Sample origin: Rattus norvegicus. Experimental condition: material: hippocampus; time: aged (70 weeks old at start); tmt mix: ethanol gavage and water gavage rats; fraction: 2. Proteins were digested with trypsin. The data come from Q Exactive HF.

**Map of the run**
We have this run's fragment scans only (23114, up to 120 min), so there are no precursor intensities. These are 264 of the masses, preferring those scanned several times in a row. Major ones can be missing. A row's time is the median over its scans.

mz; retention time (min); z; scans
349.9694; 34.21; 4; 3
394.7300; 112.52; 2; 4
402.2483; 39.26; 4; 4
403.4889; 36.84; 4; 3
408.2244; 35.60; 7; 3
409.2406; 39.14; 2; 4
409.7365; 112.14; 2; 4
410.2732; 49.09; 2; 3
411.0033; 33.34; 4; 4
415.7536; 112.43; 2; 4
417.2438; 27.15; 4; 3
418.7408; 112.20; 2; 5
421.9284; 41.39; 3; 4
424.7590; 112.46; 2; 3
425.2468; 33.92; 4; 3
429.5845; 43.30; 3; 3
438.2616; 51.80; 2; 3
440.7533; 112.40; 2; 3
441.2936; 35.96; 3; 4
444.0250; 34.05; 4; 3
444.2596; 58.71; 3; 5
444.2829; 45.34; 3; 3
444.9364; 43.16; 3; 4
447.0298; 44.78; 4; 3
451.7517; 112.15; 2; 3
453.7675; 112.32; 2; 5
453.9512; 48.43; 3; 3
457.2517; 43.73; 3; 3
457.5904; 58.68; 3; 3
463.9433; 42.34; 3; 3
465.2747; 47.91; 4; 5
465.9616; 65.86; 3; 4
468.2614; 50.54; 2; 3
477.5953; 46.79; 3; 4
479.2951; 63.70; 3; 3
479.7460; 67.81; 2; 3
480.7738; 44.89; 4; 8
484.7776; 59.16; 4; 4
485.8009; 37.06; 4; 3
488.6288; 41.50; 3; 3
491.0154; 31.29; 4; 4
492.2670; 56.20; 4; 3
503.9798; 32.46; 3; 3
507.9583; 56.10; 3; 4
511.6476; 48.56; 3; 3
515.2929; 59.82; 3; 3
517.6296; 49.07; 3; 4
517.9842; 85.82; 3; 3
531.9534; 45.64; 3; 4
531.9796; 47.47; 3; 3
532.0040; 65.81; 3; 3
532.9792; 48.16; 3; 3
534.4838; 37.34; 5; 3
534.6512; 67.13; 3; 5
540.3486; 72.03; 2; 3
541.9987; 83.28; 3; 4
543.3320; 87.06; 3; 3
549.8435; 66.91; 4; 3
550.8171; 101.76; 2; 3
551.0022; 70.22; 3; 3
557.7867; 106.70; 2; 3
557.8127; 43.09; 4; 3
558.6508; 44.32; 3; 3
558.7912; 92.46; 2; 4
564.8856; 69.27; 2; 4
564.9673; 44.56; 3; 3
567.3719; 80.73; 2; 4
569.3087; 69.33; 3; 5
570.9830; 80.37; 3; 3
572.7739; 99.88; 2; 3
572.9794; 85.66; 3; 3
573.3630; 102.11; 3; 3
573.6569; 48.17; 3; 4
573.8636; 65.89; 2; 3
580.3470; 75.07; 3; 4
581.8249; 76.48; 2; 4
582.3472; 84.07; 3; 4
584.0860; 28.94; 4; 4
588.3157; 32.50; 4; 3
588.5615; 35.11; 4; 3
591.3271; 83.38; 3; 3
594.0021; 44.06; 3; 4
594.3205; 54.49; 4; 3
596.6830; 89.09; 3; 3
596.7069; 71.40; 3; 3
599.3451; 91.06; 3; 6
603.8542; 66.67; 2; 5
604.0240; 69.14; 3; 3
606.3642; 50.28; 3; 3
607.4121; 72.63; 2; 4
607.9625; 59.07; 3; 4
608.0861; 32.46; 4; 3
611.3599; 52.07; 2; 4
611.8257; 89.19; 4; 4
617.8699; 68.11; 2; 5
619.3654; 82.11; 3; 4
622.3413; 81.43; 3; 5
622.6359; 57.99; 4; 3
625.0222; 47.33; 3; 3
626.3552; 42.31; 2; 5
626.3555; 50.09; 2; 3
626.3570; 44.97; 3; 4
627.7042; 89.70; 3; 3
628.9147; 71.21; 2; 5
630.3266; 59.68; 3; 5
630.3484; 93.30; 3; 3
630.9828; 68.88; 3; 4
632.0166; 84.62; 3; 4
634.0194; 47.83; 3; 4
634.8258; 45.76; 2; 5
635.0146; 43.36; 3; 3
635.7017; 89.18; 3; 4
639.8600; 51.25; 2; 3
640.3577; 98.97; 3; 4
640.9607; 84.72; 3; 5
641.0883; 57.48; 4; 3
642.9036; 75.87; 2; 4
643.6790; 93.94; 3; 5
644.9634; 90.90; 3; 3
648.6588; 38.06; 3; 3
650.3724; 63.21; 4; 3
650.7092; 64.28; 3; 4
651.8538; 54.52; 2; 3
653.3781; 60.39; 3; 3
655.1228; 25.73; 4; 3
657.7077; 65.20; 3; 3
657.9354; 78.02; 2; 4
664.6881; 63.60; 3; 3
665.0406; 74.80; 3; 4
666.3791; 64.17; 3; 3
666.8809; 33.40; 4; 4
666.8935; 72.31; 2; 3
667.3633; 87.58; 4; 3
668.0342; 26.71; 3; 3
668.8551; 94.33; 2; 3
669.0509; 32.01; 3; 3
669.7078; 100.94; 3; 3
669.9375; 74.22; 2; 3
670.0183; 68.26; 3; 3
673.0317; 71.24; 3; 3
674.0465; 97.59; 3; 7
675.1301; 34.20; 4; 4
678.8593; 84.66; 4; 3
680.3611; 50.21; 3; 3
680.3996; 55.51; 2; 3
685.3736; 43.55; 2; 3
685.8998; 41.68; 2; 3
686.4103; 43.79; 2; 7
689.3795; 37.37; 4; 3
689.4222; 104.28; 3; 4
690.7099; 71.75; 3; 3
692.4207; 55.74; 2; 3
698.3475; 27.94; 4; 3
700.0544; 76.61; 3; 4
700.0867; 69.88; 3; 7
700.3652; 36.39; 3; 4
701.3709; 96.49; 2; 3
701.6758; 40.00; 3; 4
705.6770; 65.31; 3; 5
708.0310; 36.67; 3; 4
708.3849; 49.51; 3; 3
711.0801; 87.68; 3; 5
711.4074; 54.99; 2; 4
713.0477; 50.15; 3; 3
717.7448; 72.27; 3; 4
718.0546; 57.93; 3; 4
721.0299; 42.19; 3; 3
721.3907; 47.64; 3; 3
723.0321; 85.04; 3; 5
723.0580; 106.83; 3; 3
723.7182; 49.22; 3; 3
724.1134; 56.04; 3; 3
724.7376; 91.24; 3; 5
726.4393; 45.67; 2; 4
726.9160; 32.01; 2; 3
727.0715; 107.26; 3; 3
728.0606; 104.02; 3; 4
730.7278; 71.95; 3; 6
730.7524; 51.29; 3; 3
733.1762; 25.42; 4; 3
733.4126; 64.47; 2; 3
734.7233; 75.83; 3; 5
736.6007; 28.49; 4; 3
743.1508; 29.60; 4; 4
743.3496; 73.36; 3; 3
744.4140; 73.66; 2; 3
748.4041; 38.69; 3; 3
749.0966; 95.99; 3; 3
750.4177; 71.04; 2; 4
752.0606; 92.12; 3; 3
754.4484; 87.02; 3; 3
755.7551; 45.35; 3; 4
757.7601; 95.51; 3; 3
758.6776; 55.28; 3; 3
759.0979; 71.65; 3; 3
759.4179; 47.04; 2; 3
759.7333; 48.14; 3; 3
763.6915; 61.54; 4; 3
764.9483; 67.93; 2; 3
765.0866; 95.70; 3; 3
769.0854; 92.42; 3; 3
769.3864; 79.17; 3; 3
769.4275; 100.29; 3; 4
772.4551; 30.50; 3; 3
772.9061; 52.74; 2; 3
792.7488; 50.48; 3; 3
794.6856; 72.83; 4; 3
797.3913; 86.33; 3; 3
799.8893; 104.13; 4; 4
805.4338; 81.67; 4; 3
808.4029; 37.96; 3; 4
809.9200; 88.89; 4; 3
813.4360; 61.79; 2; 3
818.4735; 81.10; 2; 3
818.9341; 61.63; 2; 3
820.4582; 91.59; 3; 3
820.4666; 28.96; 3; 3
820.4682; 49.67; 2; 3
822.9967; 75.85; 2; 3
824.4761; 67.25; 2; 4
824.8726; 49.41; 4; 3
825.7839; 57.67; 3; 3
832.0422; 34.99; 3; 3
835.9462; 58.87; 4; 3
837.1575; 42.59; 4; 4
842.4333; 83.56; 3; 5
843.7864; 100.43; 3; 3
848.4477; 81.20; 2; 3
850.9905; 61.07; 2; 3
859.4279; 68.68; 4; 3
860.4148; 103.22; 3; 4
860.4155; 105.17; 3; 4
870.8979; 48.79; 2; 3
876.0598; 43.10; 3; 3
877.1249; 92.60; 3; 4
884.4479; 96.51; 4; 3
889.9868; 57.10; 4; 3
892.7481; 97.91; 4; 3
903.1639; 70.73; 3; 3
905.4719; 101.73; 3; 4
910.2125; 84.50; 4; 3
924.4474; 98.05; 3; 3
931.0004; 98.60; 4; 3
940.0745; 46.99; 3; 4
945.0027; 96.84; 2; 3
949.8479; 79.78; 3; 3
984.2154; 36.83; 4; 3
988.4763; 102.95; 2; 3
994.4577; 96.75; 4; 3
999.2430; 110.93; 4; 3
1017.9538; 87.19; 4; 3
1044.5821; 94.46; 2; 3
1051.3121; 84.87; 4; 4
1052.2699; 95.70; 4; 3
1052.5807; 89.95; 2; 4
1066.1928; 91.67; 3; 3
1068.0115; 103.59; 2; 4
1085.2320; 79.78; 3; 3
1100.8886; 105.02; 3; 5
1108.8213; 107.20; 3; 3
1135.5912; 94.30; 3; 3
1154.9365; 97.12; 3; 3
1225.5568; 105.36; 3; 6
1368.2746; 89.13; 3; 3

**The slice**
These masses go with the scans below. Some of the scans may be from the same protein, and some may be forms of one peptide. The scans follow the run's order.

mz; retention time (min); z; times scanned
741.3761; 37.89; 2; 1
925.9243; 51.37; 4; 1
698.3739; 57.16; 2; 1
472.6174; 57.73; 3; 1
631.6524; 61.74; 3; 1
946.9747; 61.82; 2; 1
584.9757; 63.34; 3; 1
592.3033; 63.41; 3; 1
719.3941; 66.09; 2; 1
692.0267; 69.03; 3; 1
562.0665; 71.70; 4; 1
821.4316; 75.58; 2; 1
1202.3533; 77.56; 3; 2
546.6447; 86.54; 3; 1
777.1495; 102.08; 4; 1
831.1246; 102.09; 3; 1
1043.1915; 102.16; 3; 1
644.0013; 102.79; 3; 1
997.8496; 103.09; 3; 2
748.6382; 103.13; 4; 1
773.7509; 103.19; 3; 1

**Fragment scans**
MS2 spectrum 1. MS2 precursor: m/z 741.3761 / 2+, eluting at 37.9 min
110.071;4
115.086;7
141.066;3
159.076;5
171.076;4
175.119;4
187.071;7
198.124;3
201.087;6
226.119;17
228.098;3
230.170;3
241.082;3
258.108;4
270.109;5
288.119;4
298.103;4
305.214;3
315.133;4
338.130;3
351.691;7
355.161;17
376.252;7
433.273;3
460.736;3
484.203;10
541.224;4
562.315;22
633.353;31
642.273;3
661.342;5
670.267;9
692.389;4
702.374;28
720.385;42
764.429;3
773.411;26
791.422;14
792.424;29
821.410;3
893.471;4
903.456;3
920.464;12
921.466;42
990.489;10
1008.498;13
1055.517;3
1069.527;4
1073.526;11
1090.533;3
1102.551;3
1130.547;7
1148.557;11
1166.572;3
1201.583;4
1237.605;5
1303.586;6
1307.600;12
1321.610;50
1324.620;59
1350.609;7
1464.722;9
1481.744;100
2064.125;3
Assigned peaks: {"y1": 175.119, "y5": 661.342, "b4": 821.410, "b6": 1069.527, "precursor": 1481.744, "Imm-H": 110.071, "whole tag": 305.214}
Suggested sequence: (tmtpro)-SWNETFHTR
Posterior probability: 90%

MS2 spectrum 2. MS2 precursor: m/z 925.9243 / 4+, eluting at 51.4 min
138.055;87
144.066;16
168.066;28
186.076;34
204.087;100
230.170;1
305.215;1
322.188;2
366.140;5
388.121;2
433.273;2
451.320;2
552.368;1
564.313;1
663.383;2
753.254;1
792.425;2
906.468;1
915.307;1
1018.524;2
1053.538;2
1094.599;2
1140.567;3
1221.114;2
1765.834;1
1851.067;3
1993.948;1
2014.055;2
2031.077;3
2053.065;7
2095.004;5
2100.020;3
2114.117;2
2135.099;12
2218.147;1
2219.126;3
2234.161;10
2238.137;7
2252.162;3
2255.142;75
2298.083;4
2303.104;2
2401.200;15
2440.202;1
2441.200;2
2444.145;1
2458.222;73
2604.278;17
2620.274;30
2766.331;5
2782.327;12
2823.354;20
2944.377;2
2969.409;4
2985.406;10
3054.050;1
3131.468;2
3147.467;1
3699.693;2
Assigned peaks: {"y2": 322.188, "b13": 1765.834, "b15": 1993.948, "whole tag": 305.215}
Suggested sequence: (tmtpro)-TMTNERPEENTSAIDGAGEEADFHQASADFR
Posterior probability: 60%

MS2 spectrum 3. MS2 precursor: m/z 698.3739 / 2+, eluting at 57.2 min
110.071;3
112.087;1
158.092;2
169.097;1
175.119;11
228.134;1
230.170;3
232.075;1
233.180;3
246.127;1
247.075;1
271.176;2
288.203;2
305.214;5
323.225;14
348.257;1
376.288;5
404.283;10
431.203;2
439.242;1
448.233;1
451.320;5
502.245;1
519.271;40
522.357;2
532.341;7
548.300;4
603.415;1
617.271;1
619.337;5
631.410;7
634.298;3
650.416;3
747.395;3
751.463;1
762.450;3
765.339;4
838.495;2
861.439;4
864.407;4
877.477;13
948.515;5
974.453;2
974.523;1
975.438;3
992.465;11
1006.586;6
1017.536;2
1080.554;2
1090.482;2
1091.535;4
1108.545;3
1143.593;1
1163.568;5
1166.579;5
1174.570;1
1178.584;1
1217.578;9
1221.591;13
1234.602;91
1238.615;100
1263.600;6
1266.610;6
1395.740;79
Assigned peaks: {"y1": 175.119, "y2": 288.203, "y3": 448.233, "y4": 519.271, "y5": 634.298, "y6": 765.339, "y7": 864.407, "y8": 992.465, "b1": 404.283, "b2": 532.341, "b3": 631.410, "b4": 762.450, "b5": 877.477, "b6": 948.515, "b7": 1108.545, "y1-NH3": 158.092, "y2-NH3": 271.176, "y3-NH3": 431.203, "y4-NH3": 502.245, "y5-NH3": 617.271, "y8-H2O": 974.453, "y8-NH3": 975.438, "a1": 376.288, "a3": 603.415, "a7": 1080.554, "precursor": 1395.740, "Imm-R-NH3": 112.087, "whole tag": 305.214}
Suggested sequence: (tmtpro)-VQVMDAC(cam)LR
Posterior probability: 99%

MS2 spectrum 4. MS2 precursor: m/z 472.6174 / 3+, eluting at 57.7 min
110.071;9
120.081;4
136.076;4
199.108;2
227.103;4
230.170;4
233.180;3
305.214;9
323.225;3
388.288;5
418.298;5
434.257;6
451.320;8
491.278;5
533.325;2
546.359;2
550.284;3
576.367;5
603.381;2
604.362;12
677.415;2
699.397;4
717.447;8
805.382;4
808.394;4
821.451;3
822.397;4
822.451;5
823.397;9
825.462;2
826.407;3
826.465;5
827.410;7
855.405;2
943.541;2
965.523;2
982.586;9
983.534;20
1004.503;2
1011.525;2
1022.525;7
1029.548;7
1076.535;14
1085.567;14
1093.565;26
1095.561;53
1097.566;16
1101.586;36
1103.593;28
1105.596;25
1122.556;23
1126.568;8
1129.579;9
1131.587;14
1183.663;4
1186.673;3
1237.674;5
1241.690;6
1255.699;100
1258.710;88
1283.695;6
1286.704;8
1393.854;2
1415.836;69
Assigned peaks: {"y1": 451.320, "b1": 418.298, "b3": 604.362, "b6": 965.523, "a3": 576.367, "precursor": 1415.836, "Imm-Y": 136.076, "whole tag": 305.214}
Suggested sequence: (tmtpro)-LGETYPK(tmtpro)
Posterior probability: 40%

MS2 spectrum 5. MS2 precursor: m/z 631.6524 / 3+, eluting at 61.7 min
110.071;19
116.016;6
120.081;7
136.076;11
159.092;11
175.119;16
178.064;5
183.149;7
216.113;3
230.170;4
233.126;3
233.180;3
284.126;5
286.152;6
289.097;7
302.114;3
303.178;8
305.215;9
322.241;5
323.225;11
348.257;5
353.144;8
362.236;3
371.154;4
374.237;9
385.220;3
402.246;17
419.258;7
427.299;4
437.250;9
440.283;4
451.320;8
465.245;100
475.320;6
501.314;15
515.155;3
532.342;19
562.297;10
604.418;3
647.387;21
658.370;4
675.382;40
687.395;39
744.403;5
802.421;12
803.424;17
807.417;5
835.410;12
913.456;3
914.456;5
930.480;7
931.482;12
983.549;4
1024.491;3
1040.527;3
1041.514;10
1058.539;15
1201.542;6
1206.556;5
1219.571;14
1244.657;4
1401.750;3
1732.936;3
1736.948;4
Assigned peaks: {"y1": 175.119, "y2": 303.178, "y3": 402.246, "y4": 501.314, "y5": 687.395, "y6": 802.421, "y7": 930.480, "y8": 1058.539, "b1": 465.245, "b2": 562.297, "b3": 675.382, "b4": 835.410, "b7": 1206.556, "y2-NH3": 286.152, "y3-NH3": 385.220, "y7-NH3": 913.456, "y8-H2O": 1040.527, "y8-NH3": 1041.514, "y9-NH3": 1201.542, "a1": 437.250, "a3": 647.387, "a4": 807.417, "internal C(cam)Q": 289.097, "internal DW": 302.114, "Imm-W": 159.092, "whole tag": 305.215}
Suggested sequence: (tmtpro)-C(cam)PLC(cam)QQDWVVQR
Posterior probability: 99%

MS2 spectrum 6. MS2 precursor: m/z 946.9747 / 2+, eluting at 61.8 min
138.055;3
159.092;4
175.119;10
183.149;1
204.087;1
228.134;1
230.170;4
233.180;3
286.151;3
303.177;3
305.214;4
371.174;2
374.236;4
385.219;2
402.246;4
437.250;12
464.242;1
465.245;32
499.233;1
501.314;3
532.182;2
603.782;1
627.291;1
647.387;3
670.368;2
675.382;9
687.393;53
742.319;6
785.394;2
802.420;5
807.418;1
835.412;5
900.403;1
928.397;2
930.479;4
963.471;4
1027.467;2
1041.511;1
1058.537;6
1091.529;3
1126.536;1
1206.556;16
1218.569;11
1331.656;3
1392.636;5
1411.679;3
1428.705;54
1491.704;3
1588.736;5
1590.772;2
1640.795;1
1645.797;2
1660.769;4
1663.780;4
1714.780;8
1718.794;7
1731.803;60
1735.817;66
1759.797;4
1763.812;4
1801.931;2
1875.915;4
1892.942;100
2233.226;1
The same neutral mass as scan 5, at another charge and at about the same time. Recurring here: that scan's y1, y2, y3, y4, y5, y6, y7 and y8.
Assigned peaks: {"y1": 175.119, "y2": 303.177, "y3": 402.246, "y4": 501.314, "y5": 687.393, "y6": 802.420, "y7": 930.479, "y8": 1058.537, "y9": 1218.569, "y10": 1331.656, "y11": 1428.705, "b1": 465.245, "b3": 675.382, "b4": 835.412, "b5": 963.471, "b6": 1091.529, "b7": 1206.556, "b8": 1392.636, "b9": 1491.704, "b10": 1590.772, "y2-NH3": 286.151, "y3-NH3": 385.219, "y5-NH3": 670.368, "y6-NH3": 785.394, "y8-NH3": 1041.511, "y11-NH3": 1411.679, "a1": 437.250, "a3": 647.387, "a4": 807.418, "precursor": 1892.942, "internal VQ": 228.134, "internal PLC(cam)": 371.174, "internal PLC(cam)Q": 499.233, "internal C(cam)QQD": 532.182, "internal PLC(cam)QQ": 627.291, "internal PLC(cam)QQD": 742.319, "Imm-W": 159.092, "whole tag": 305.214}
Suggested sequence: (tmtpro)-C(cam)PLC(cam)QQDWVVQR
Posterior probability: 99%

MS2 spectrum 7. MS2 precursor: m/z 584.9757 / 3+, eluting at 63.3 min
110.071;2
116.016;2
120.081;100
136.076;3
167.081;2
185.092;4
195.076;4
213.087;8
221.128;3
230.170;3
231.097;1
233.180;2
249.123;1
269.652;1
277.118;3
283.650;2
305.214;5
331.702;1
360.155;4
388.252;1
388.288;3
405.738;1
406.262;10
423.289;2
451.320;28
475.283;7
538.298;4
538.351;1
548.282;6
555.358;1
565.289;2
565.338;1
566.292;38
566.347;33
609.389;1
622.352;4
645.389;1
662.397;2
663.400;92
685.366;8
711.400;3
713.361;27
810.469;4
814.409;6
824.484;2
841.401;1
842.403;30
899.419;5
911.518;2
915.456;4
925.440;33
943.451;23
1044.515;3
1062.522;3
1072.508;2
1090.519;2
Assigned peaks: {"y1": 451.320, "y2": 566.347, "y3": 663.400, "y4": 810.469, "y4++": 405.738, "y5": 911.518, "b1": 406.262, "b2": 566.292, "b3": 713.361, "b4": 842.403, "b5": 943.451, "b6": 1090.519, "y3-H2O": 645.389, "b2-H2O": 548.282, "b5-H2O": 925.440, "b6-H2O": 1072.508, "a2": 538.298, "a3": 685.366, "a4": 814.409, "a5": 915.456, "a6": 1062.522, "internal PD-CO": 185.092, "internal PD": 213.087, "internal TF-CO": 221.128, "internal ET": 231.097, "internal TF": 249.123, "internal FE": 277.118, "internal FPD": 360.155, "Imm-F": 120.081, "whole tag": 305.214}
Suggested sequence: (tmtpro)-TC(cam)FETFPDK(tmtpro)
Posterior probability: 99%

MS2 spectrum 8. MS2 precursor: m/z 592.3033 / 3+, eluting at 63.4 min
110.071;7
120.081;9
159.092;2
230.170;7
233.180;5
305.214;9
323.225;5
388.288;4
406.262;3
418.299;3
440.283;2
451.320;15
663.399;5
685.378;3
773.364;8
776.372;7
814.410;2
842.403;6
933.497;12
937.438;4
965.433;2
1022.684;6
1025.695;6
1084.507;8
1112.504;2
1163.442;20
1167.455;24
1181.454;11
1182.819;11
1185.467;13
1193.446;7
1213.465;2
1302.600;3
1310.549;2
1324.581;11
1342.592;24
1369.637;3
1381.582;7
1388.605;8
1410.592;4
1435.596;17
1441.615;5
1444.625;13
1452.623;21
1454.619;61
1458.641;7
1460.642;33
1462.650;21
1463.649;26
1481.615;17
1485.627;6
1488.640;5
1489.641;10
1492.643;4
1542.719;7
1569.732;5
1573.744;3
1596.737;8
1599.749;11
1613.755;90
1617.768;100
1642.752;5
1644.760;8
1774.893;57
Assigned peaks: none
Suggested sequence: no confident match

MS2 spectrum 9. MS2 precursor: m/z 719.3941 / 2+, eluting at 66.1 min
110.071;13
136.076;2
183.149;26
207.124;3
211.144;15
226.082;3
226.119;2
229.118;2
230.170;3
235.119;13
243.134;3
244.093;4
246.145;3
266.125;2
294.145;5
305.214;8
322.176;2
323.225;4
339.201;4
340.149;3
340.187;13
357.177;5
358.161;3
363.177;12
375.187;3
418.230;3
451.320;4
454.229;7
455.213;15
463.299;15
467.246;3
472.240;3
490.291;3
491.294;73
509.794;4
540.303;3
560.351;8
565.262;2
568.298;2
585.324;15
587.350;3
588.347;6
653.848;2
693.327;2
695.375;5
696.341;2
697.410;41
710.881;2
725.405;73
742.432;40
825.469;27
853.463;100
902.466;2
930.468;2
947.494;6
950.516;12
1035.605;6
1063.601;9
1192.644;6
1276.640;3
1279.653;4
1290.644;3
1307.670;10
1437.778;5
Assigned peaks: {"y2": 246.145, "y3": 375.187, "y5": 585.324, "y8": 947.494, "b1": 491.294, "b2": 588.347, "b3": 725.405, "b4": 853.463, "b5": 950.516, "b6": 1063.601, "b7": 1192.644, "b8++": 653.848, "y2-NH3": 229.118, "y3-H2O": 357.177, "y3-NH3": 358.161, "y5-NH3": 568.298, "y6-H2O": 695.375, "y8-NH3": 930.468, "b4-H2O++": 418.230, "b5-NH3++": 467.246, "a1": 463.299, "a2": 560.351, "a3": 697.410, "a4": 825.469, "a6": 1035.605, "precursor-NH3++": 710.881, "precursor": 1437.778, "internal PI-CO": 183.149, "internal PH-CO": 207.124, "internal PI": 211.144, "internal EN-H2O": 226.082, "internal QP": 226.119, "internal PH": 235.119, "internal IE": 243.134, "internal EN": 244.093, "internal HQ": 266.125, "internal PIE-H2O": 322.176, "internal QPI": 339.201, "internal PIE": 340.187, "internal PHQ": 363.177, "internal PIEN": 454.229, "Imm-H": 110.071, "whole tag": 305.214}
Suggested sequence: (tmtpro)-WPHQPIENL
Posterior probability: 99%

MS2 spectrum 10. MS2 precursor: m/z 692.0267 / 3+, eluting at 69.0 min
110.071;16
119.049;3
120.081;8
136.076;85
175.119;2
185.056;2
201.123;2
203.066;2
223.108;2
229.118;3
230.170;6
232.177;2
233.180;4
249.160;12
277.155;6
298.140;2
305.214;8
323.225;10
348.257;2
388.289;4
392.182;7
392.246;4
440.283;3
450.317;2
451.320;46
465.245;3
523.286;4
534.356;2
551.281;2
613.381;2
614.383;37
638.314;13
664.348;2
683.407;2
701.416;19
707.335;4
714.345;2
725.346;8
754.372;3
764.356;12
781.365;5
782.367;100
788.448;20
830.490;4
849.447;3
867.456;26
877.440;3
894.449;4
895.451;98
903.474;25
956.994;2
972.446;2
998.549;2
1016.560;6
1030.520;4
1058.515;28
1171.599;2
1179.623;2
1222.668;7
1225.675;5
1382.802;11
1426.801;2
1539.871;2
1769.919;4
Assigned peaks: {"y1": 451.320, "y2": 614.383, "y3": 701.416, "y4": 788.448, "y5": 903.474, "y6": 1016.560, "y7": 1179.623, "b1": 392.246, "b2": 523.286, "b3": 638.314, "b4": 725.346, "b5": 782.367, "b6": 895.451, "b7": 1058.515, "b8": 1171.599, "y3-H2O": 683.407, "y6-H2O": 998.549, "b4-H2O": 707.335, "b5-H2O": 764.356, "b6-H2O": 877.440, "a5": 754.372, "a6": 867.456, "a7": 1030.520, "internal DS-H2O": 185.056, "internal LD-CO": 201.123, "internal DS": 203.066, "internal LD": 229.118, "internal IY-CO": 249.160, "internal IY": 277.155, "internal YLD": 392.182, "Imm-Y": 136.076, "whole tag": 305.214}
Suggested sequence: (tmtpro)-SMDSGIYLDSSYK(tmtpro)
Posterior probability: 99%

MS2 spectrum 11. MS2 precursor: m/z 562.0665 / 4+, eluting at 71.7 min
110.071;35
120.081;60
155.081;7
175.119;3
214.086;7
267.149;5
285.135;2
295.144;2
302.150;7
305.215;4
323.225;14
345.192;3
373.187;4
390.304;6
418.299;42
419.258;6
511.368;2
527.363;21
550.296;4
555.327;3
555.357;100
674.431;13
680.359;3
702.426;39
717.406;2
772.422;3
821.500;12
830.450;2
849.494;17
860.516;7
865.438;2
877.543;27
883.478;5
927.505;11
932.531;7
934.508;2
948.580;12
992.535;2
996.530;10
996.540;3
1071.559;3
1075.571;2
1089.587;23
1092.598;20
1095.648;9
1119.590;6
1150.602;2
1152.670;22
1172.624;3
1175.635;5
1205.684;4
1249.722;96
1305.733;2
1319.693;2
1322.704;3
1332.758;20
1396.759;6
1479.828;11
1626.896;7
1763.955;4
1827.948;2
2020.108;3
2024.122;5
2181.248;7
Assigned peaks: none
Suggested sequence: no confident match

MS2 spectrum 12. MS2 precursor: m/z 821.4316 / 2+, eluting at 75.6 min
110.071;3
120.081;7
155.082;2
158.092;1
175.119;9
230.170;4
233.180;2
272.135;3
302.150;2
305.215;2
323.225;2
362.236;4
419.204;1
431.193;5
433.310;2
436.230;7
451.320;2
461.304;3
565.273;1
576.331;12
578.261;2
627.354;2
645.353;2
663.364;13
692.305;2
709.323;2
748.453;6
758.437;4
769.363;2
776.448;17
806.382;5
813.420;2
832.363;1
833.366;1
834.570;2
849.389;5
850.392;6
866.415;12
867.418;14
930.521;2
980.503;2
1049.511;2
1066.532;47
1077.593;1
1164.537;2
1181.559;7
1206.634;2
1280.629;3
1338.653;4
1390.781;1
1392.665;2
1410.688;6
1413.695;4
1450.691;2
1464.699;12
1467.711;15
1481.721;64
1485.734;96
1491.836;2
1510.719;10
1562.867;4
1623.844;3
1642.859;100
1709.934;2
Assigned peaks: {"y1": 175.119, "y3": 436.230, "y4": 565.273, "y6": 769.363, "y7": 866.415, "y9": 1066.532, "y10": 1181.559, "y11": 1280.629, "b1": 362.236, "b2": 461.304, "b3": 576.331, "b4": 663.364, "b5": 776.448, "b7": 930.521, "b8": 1077.593, "b9": 1206.634, "y1-NH3": 158.092, "y2-NH3": 272.135, "y3-NH3": 419.204, "y7-NH3": 849.389, "y9-NH3": 1049.511, "y10-NH3": 1164.537, "b4-H2O": 645.353, "b5-H2O": 758.437, "a2": 433.310, "a5": 748.453, "internal PGF": 302.150, "internal PGFE": 431.193, "internal PGFEF": 578.261, "internal PGFEFN": 692.305, "Imm-F": 120.081, "whole tag": 305.215}
Suggested sequence: (tmtpro)-GVDSIPGFEFNR
Posterior probability: 99%

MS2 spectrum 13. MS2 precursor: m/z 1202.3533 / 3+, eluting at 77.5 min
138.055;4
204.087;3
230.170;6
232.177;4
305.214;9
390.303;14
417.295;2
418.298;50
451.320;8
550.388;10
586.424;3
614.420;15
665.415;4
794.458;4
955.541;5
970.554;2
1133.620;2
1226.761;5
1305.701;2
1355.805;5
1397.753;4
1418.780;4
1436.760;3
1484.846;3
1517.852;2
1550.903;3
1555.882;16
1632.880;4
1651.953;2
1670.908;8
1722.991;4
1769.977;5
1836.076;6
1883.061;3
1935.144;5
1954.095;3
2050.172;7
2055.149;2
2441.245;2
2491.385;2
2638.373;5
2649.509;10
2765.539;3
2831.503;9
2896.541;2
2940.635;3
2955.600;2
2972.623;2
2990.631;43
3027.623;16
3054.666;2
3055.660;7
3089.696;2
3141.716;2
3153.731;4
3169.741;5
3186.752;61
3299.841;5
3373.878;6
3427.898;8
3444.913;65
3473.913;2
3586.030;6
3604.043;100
Assigned peaks: {"y1": 451.320, "y2": 550.388, "y3": 665.415, "y4": 794.458, "y5": 1226.761, "y6": 1355.805, "y7": 1484.846, "y8": 1555.882, "y9": 1670.908, "y10": 1769.977, "y11": 1883.061, "y12": 1954.095, "y13": 2055.149, "y16": 2765.539, "b1": 418.298, "b3": 614.420, "b6": 955.541, "b8": 1550.903, "b9": 1651.953, "b10": 1722.991, "b11": 1836.076, "b12": 1935.144, "b13": 2050.172, "b18": 2940.635, "b19": 3055.660, "y20-H2O": 3169.741, "a1": 390.303, "a3": 586.424, "internal PVPEDK(tmtpro)": 970.554, "whole tag": 305.214}
Suggested sequence: (tmtpro)-IPVPEDK(tmtpro)YTALVDAEEK(tmtpro)EDVK(tmtpro)
Posterior probability: 99%

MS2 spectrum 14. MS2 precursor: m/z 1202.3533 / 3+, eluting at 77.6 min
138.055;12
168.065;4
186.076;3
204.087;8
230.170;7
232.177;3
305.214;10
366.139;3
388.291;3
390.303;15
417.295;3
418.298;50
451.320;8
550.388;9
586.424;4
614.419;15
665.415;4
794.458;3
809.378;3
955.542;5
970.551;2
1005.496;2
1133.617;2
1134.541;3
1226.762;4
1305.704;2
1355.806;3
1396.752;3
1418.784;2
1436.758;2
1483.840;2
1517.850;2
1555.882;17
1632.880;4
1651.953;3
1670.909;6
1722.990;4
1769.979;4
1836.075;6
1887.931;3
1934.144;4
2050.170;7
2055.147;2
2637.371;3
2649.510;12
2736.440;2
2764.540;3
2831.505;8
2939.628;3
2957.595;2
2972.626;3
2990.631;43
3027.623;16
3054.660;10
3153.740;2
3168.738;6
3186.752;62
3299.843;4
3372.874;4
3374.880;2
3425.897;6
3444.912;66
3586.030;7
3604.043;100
The same precursor as scan 13 and at about the same time. The peaks in common include that scan's y3, y4, y5, y6, y8, y9, y10 and y13.
Assigned peaks: {"y1": 451.320, "y2": 550.388, "y3": 665.415, "y4": 794.458, "y5": 1226.762, "y6": 1355.806, "y8": 1555.882, "y9": 1670.909, "y10": 1769.979, "y13": 2055.147, "b1": 418.298, "b3": 614.419, "b6": 955.542, "b9": 1651.953, "b10": 1722.990, "b11": 1836.075, "b13": 2050.170, "a1": 390.303, "a3": 586.424, "internal PVPEDK(tmtpro)": 970.551, "whole tag": 305.214}
Suggested sequence: (tmtpro)-IPVPEDK(tmtpro)YTALVDAEEK(tmtpro)EDVK(tmtpro)
Posterior probability: 99%

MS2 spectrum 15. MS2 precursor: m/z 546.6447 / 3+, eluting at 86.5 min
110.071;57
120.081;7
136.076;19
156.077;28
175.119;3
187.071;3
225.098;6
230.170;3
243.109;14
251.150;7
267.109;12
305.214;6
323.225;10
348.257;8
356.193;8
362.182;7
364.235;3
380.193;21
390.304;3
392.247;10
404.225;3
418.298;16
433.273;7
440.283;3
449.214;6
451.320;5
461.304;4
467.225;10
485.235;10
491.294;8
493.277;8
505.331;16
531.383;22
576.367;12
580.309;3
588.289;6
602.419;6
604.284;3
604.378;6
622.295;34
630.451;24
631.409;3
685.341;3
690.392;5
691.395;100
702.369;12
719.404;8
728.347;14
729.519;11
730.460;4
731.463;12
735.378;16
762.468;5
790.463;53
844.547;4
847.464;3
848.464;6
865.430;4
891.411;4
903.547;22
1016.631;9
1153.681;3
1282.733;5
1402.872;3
Assigned peaks: {"y1": 156.077, "y2": 243.109, "y3": 356.193, "y4": 485.235, "y5": 622.295, "y6": 735.378, "y7": 848.464, "b1": 392.247, "b2": 505.331, "b3": 576.367, "b4": 691.395, "b5": 790.463, "b6": 903.547, "b7": 1016.631, "b8": 1153.681, "b9": 1282.733, "y2-H2O": 225.098, "y4-H2O": 467.225, "y5-H2O": 604.284, "a5": 762.468, "internal AD": 187.071, "internal IH": 251.150, "internal HE": 267.109, "internal IHE-H2O": 362.182, "internal IIH": 364.235, "internal IHE": 380.193, "internal IIHE": 493.277, "Imm-H": 110.071, "whole tag": 305.214}
Suggested sequence: (tmtpro)-SLADVIIHEISH
Posterior probability: 99%

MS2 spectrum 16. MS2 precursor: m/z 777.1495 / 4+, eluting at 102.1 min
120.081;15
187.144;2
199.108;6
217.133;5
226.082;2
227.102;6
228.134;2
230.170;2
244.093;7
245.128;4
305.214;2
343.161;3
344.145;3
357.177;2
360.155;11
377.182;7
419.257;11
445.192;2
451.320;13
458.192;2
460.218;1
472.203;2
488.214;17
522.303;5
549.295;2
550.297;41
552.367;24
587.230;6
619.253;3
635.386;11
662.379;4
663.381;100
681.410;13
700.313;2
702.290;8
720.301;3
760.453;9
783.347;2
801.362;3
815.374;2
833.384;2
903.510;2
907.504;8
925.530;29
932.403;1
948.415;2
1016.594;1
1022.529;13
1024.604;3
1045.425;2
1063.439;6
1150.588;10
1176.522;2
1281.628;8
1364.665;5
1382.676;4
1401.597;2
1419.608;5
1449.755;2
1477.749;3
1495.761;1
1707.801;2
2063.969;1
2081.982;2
Assigned peaks: {"y1": 451.320, "y2": 552.367, "y3": 681.410, "y5": 925.530, "y6": 1024.604, "b1": 419.257, "b2": 550.297, "b3": 663.381, "b5": 907.504, "b6": 1022.529, "b7": 1150.588, "b8": 1281.628, "b9": 1382.676, "b10": 1495.761, "b15": 2081.982, "y4-H2O": 760.453, "b9-H2O": 1364.665, "b10-H2O": 1477.749, "b12-H2O": 1707.801, "b15-H2O": 2063.969, "a2": 522.303, "a3": 635.386, "internal PE-CO": 199.108, "internal PF-CO": 217.133, "internal PE": 227.102, "internal LN": 228.134, "internal DQ": 244.093, "internal PF": 245.128, "internal DLN": 343.161, "internal IDD": 344.145, "internal LNE": 357.177, "internal PFD": 360.155, "internal TIDD": 445.192, "internal DLNE": 472.203, "internal PFDQ": 488.214, "internal PFDQM": 619.253, "internal PFDQMT": 720.301, "Imm-F": 120.081, "whole tag": 305.214}
Suggested sequence: (tmtpro)-NMIPFDQMTIDDLNEVFPETK(tmtpro)
Posterior probability: 99%

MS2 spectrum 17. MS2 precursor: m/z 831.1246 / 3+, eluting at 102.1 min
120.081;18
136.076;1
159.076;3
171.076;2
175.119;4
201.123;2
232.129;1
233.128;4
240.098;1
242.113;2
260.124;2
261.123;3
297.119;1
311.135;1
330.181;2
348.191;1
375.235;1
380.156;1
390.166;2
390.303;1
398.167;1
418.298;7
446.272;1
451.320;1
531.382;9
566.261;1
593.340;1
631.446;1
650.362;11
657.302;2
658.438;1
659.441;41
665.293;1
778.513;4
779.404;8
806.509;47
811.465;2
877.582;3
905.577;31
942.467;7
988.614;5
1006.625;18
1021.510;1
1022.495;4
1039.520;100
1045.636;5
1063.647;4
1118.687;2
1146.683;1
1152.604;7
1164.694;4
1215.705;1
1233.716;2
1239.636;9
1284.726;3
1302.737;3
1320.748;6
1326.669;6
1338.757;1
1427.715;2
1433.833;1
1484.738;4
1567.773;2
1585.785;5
Assigned peaks: {"y1": 175.119, "y3": 375.235, "y4": 446.272, "y5": 593.340, "y6": 650.362, "y7": 779.404, "y8": 942.467, "y9": 1039.520, "y10": 1152.604, "y11": 1239.636, "y12": 1326.669, "y13": 1427.715, "y14": 1484.738, "y15": 1585.785, "b1": 418.298, "b2": 531.382, "b3": 659.441, "b4": 806.509, "b5": 905.577, "b6": 1006.625, "b7": 1063.647, "b8": 1164.694, "b10": 1338.757, "y9-H2O": 1021.510, "y9-NH3": 1022.495, "y15-H2O": 1567.773, "b6-H2O": 988.614, "b7-H2O": 1045.636, "b8-H2O": 1146.683, "b9-H2O": 1233.716, "b10-H2O": 1320.748, "b11-H2O": 1433.833, "a1": 390.303, "a3": 631.446, "a4": 778.513, "a5": 877.582, "internal TG": 159.076, "internal VT": 201.123, "internal PY-CO": 233.128, "internal TGT-H2O": 242.113, "internal TGT": 260.124, "internal PY": 261.123, "internal FVT-H2O": 330.181, "internal FVT": 348.191, "internal PYE": 390.166, "internal PYEGFA": 665.293, "Imm-F": 120.081, "Imm-Y": 136.076}
Suggested sequence: (tmtpro)-LLQFVTGTSSIPYEGFASLR via the M+1 peak
Posterior probability: 99%

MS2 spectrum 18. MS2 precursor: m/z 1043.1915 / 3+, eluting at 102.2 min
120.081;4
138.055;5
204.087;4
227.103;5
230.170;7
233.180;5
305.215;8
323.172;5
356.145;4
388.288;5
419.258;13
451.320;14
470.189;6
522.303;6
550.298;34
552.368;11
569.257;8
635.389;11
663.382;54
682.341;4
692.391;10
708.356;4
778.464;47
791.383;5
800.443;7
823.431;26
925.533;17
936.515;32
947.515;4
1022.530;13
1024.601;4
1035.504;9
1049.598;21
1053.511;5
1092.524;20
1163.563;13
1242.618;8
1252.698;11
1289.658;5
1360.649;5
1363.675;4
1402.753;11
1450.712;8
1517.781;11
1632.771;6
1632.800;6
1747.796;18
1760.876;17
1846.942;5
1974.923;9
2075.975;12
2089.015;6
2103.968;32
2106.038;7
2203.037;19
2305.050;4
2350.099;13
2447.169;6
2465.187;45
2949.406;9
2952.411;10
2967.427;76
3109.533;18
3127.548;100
Compared with scan 16, this peptide measures about 21.98 Da heavier. Shared peaks include scan 16's b1, b2, b3, b6, y1, y2, y5 and y6. Moved by the same mass: that scan's b15 to 2103.968.
Assigned peaks: {"y1": 451.320, "y2": 552.368, "y4": 778.464, "y5": 925.533, "y6": 1024.601, "y10": 1517.781, "y11": 1632.800, "y13": 1846.942, "y15": 2106.038, "y18": 2465.187, "b1": 419.258, "b2": 550.298, "b3": 663.382, "b6": 1022.530, "b12": 1747.796, "b14": 1974.923, "b15": 2103.968, "b16": 2203.037, "b17": 2350.099, "b18": 2447.169, "y15-NH3": 2089.015, "a2": 522.303, "a3": 635.389, "a15": 2075.975, "precursor": 3127.548, "internal PE": 227.103, "Imm-F": 120.081, "whole tag": 305.215}
Suggested sequence: (tmtpro)-NMIPFDQMTIDDLNEVFPETK(tmtpro) with a sodium ion in place of a proton (+21.982 Da); the site is not settled
Posterior probability: 90%

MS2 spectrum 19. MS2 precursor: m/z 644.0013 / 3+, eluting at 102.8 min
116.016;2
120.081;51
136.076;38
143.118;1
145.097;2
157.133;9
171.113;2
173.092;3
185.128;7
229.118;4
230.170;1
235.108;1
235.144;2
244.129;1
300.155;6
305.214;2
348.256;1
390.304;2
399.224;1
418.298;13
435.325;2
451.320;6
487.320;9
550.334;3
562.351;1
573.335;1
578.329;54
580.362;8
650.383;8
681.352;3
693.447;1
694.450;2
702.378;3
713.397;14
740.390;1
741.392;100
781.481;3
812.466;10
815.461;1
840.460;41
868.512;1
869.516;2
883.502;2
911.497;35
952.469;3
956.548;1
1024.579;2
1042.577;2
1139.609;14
Assigned peaks: {"y5": 573.335, "y6": 702.378, "y7": 815.461, "b3": 681.352, "b6": 952.469, "internal EAV": 300.155, "internal AVLD": 399.224, "Imm-F": 120.081, "Imm-Y": 136.076, "whole tag": 305.214}
Suggested sequence: (tmtpro)-DFNVGDYIEAVLDR
Posterior probability: 90%

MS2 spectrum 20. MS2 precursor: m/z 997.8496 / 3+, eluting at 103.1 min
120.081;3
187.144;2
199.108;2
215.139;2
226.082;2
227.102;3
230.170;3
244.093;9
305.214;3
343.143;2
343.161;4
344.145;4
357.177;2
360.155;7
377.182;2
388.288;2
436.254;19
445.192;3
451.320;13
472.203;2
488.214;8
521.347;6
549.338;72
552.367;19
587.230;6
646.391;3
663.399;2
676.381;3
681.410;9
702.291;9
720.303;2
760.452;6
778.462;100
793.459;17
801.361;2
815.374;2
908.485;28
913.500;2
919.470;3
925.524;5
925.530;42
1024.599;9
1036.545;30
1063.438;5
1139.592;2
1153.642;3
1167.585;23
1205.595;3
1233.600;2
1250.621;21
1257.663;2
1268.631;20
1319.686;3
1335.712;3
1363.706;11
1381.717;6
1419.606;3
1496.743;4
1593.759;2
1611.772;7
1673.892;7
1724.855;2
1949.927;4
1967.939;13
Against scan 16, this peptide measures about 114.04 Da lighter. Recurring here: scan 16's y1, y2, y3, y5 and y6. Shifted by that mass: scan 16's b2 to 436.254 (b1 here), b3 to 549.338 (b2 here), b5 to 793.459 (b4 here), b6 to 908.485 (b5 here), b7 to 1036.545 (b6 here).
Assigned peaks: {"y1": 451.320, "y2": 552.367, "y3": 681.410, "y4": 778.462, "y5": 925.530, "y6": 1024.599, "y7": 1153.642, "b1": 436.254, "b2": 549.338, "b3": 646.391, "b4": 793.459, "b5": 908.485, "b6": 1036.545, "b7": 1167.585, "b8": 1268.631, "b9": 1381.717, "b10": 1496.743, "b11": 1611.772, "b12": 1724.855, "b14": 1967.939, "y3-H2O": 663.399, "y4-H2O": 760.452, "b8-H2O": 1250.621, "b9-H2O": 1363.706, "b11-H2O": 1593.759, "b14-H2O": 1949.927, "a2": 521.347, "a7": 1139.592, "internal TI-CO": 187.144, "internal PE-CO": 199.108, "internal TI": 215.139, "internal PE": 227.102, "internal DQ": 244.093, "internal DLN": 343.161, "internal IDD": 344.145, "internal LNE": 357.177, "internal PFD": 360.155, "internal TIDD": 445.192, "internal DLNE": 472.203, "internal PFDQ": 488.214, "internal PFDQMT": 720.303, "Imm-F": 120.081, "whole tag": 305.214}
Suggested sequence: (tmtpro)-MIPFDQMTIDDLNEVFPETK(tmtpro)
Posterior probability: 99%

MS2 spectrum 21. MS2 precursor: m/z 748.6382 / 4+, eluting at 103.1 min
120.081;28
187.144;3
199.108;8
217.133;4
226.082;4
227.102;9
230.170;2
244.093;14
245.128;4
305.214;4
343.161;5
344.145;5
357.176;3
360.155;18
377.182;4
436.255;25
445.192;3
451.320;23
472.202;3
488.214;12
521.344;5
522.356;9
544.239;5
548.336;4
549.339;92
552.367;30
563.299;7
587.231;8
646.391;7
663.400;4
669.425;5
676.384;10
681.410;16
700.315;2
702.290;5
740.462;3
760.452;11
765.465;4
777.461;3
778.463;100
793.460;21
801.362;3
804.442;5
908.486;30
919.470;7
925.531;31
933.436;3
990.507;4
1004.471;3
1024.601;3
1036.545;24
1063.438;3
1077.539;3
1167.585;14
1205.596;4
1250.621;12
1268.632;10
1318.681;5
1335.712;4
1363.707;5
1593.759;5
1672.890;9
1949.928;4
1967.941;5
The same neutral mass as scan 20, at another charge and at about the same time. Recurring here: scan 20's b8, b14, y1, y2, y3, y4, y5 and y6.
Assigned peaks: {"y1": 451.320, "y2": 552.367, "y3": 681.410, "y4": 778.463, "y5": 925.531, "y6": 1024.601, "b1": 436.255, "b2": 549.339, "b3": 646.391, "b4": 793.460, "b5": 908.486, "b6": 1036.545, "b7": 1167.585, "b8": 1268.632, "b14": 1967.941, "y3-H2O": 663.400, "y4-H2O": 760.452, "b8-H2O": 1250.621, "b9-H2O": 1363.707, "b11-H2O": 1593.759, "b14-H2O": 1949.928, "a2": 521.344, "a4": 765.465, "internal PE-CO": 199.108, "internal PF-CO": 217.133, "internal PE": 227.102, "internal DQ": 244.093, "internal PF": 245.128, "internal DLN": 343.161, "internal IDD": 344.145, "internal LNE": 357.176, "internal PFD": 360.155, "internal TIDD": 445.192, "internal DLNE": 472.202, "internal PFDQ": 488.214, "Imm-F": 120.081, "whole tag": 305.214}
Suggested sequence: (tmtpro)-MIPFDQMTIDDLNEVFPETK(tmtpro)
Posterior probability: 99%

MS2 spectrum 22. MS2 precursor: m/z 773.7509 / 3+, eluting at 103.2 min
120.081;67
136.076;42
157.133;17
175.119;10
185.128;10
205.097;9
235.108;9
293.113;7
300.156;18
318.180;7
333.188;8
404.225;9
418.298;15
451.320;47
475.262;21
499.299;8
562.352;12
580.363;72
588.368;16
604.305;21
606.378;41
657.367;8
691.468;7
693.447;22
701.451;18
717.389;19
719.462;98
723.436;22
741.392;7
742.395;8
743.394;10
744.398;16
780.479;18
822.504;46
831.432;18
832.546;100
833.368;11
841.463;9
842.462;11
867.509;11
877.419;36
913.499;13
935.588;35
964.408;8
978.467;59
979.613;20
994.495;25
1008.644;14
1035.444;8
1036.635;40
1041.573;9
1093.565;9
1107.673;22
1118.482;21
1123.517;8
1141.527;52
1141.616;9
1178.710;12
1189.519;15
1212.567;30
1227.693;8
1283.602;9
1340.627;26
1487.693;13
Assigned peaks: {"y1": 175.119, "y3": 333.188, "y4": 404.225, "y5": 475.262, "y6": 604.305, "y7": 717.389, "y8": 877.419, "y9": 978.467, "y10": 1141.527, "y11": 1212.567, "y12": 1283.602, "y13": 1340.627, "y14": 1487.693, "b1": 418.298, "b3": 606.378, "b4": 719.462, "b5": 832.546, "b6": 979.613, "b7": 1036.635, "b8": 1107.673, "b9": 1178.710, "y10-H2O": 1123.517, "b3-H2O": 588.368, "b4-H2O": 701.451, "a4": 691.468, "a7": 1008.644, "internal FG": 205.097, "internal AY": 235.108, "internal LFG": 318.180, "Imm-F": 120.081, "Imm-Y": 136.076}
Suggested sequence: (tmtpro)-ISTILFGAAYTC(cam)LEAATGR
Posterior probability: 99%

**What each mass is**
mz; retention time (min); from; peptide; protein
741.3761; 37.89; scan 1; (tmtpro)-SWNETFHTR; Atp5pd
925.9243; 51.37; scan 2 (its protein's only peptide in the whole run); (tmtpro)-TMTNERPEENTSAIDGAGEEADFHQASADFR (uncertain); Hecw2, if the peptide is right (rests on one peptide)
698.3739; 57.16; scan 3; (tmtpro)-VQVMDAC(cam)LR; Rnf7
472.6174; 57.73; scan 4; (tmtpro)-LGETYPK(tmtpro) (only a guess); Rnpep, if the peptide is right
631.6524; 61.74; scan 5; (tmtpro)-C(cam)PLC(cam)QQDWVVQR; Rnf7
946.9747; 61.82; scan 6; (tmtpro)-C(cam)PLC(cam)QQDWVVQR; Rnf7
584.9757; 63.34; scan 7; (tmtpro)-TC(cam)FETFPDK(tmtpro); Pygb
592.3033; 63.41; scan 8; no label; -
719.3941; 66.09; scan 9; (tmtpro)-WPHQPIENL; Atp5pd
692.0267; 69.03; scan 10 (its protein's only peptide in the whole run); (tmtpro)-SMDSGIYLDSSYK(tmtpro); Casp3 (rests on one peptide)
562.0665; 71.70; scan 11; no label; -
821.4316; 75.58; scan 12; (tmtpro)-GVDSIPGFEFNR; Rnpep
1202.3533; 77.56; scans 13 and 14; (tmtpro)-IPVPEDK(tmtpro)YTALVDAEEK(tmtpro)EDVK(tmtpro); Atp5pd
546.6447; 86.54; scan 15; (tmtpro)-SLADVIIHEISH; Rnpep
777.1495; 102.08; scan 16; (tmtpro)-NMIPFDQMTIDDLNEVFPETK(tmtpro); Atp5pd
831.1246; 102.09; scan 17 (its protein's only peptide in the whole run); (tmtpro)-LLQFVTGTSSIPYEGFASLR via the M+1 peak; Hecw2 (rests on one peptide)
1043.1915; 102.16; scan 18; (tmtpro)-NMIPFDQMTIDDLNEVFPETK(tmtpro) and a sodium ion in place of a proton (+21.982 Da), position not fixed by the fragments; Atp5pd
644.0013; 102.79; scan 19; (tmtpro)-DFNVGDYIEAVLDR; Pygb
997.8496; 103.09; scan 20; (tmtpro)-MIPFDQMTIDDLNEVFPETK(tmtpro); Atp5pd
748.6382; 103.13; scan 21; (tmtpro)-MIPFDQMTIDDLNEVFPETK(tmtpro); Atp5pd
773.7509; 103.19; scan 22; (tmtpro)-ISTILFGAAYTC(cam)LEAATGR; Rnpep

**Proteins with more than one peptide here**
- Scans 1, 9, 13, 14, 16, 18, 20 and 21: 5 peptides of ATP synthase peripheral stalk subunit d, mitochondrial (Atp5pd, P31399). These scans cover residues 33-41, 79-99, 124-144 and 153-161 of its 161 residues.
- Scans 3, 5 and 6: 2 peptides of cullin-RING-type E3 NEDD8 transferase (Rnf7, D3Z8P1). These scans cover residues 55-63 and 99-110 of its 113 residues.
- Scans 7 and 19: 2 peptides of Glycogen phosphorylase, brain form (Pygb, P53534). These scans cover residues 257-270 and 325-333 of its 838 residues.
- Scans 12, 15 and 22: 3 peptides of Aminopeptidase B (Rnpep, O09175). These scans cover residues 318-329, 358-376 and 470-481 of its 650 residues. Scan 4 may belong here too.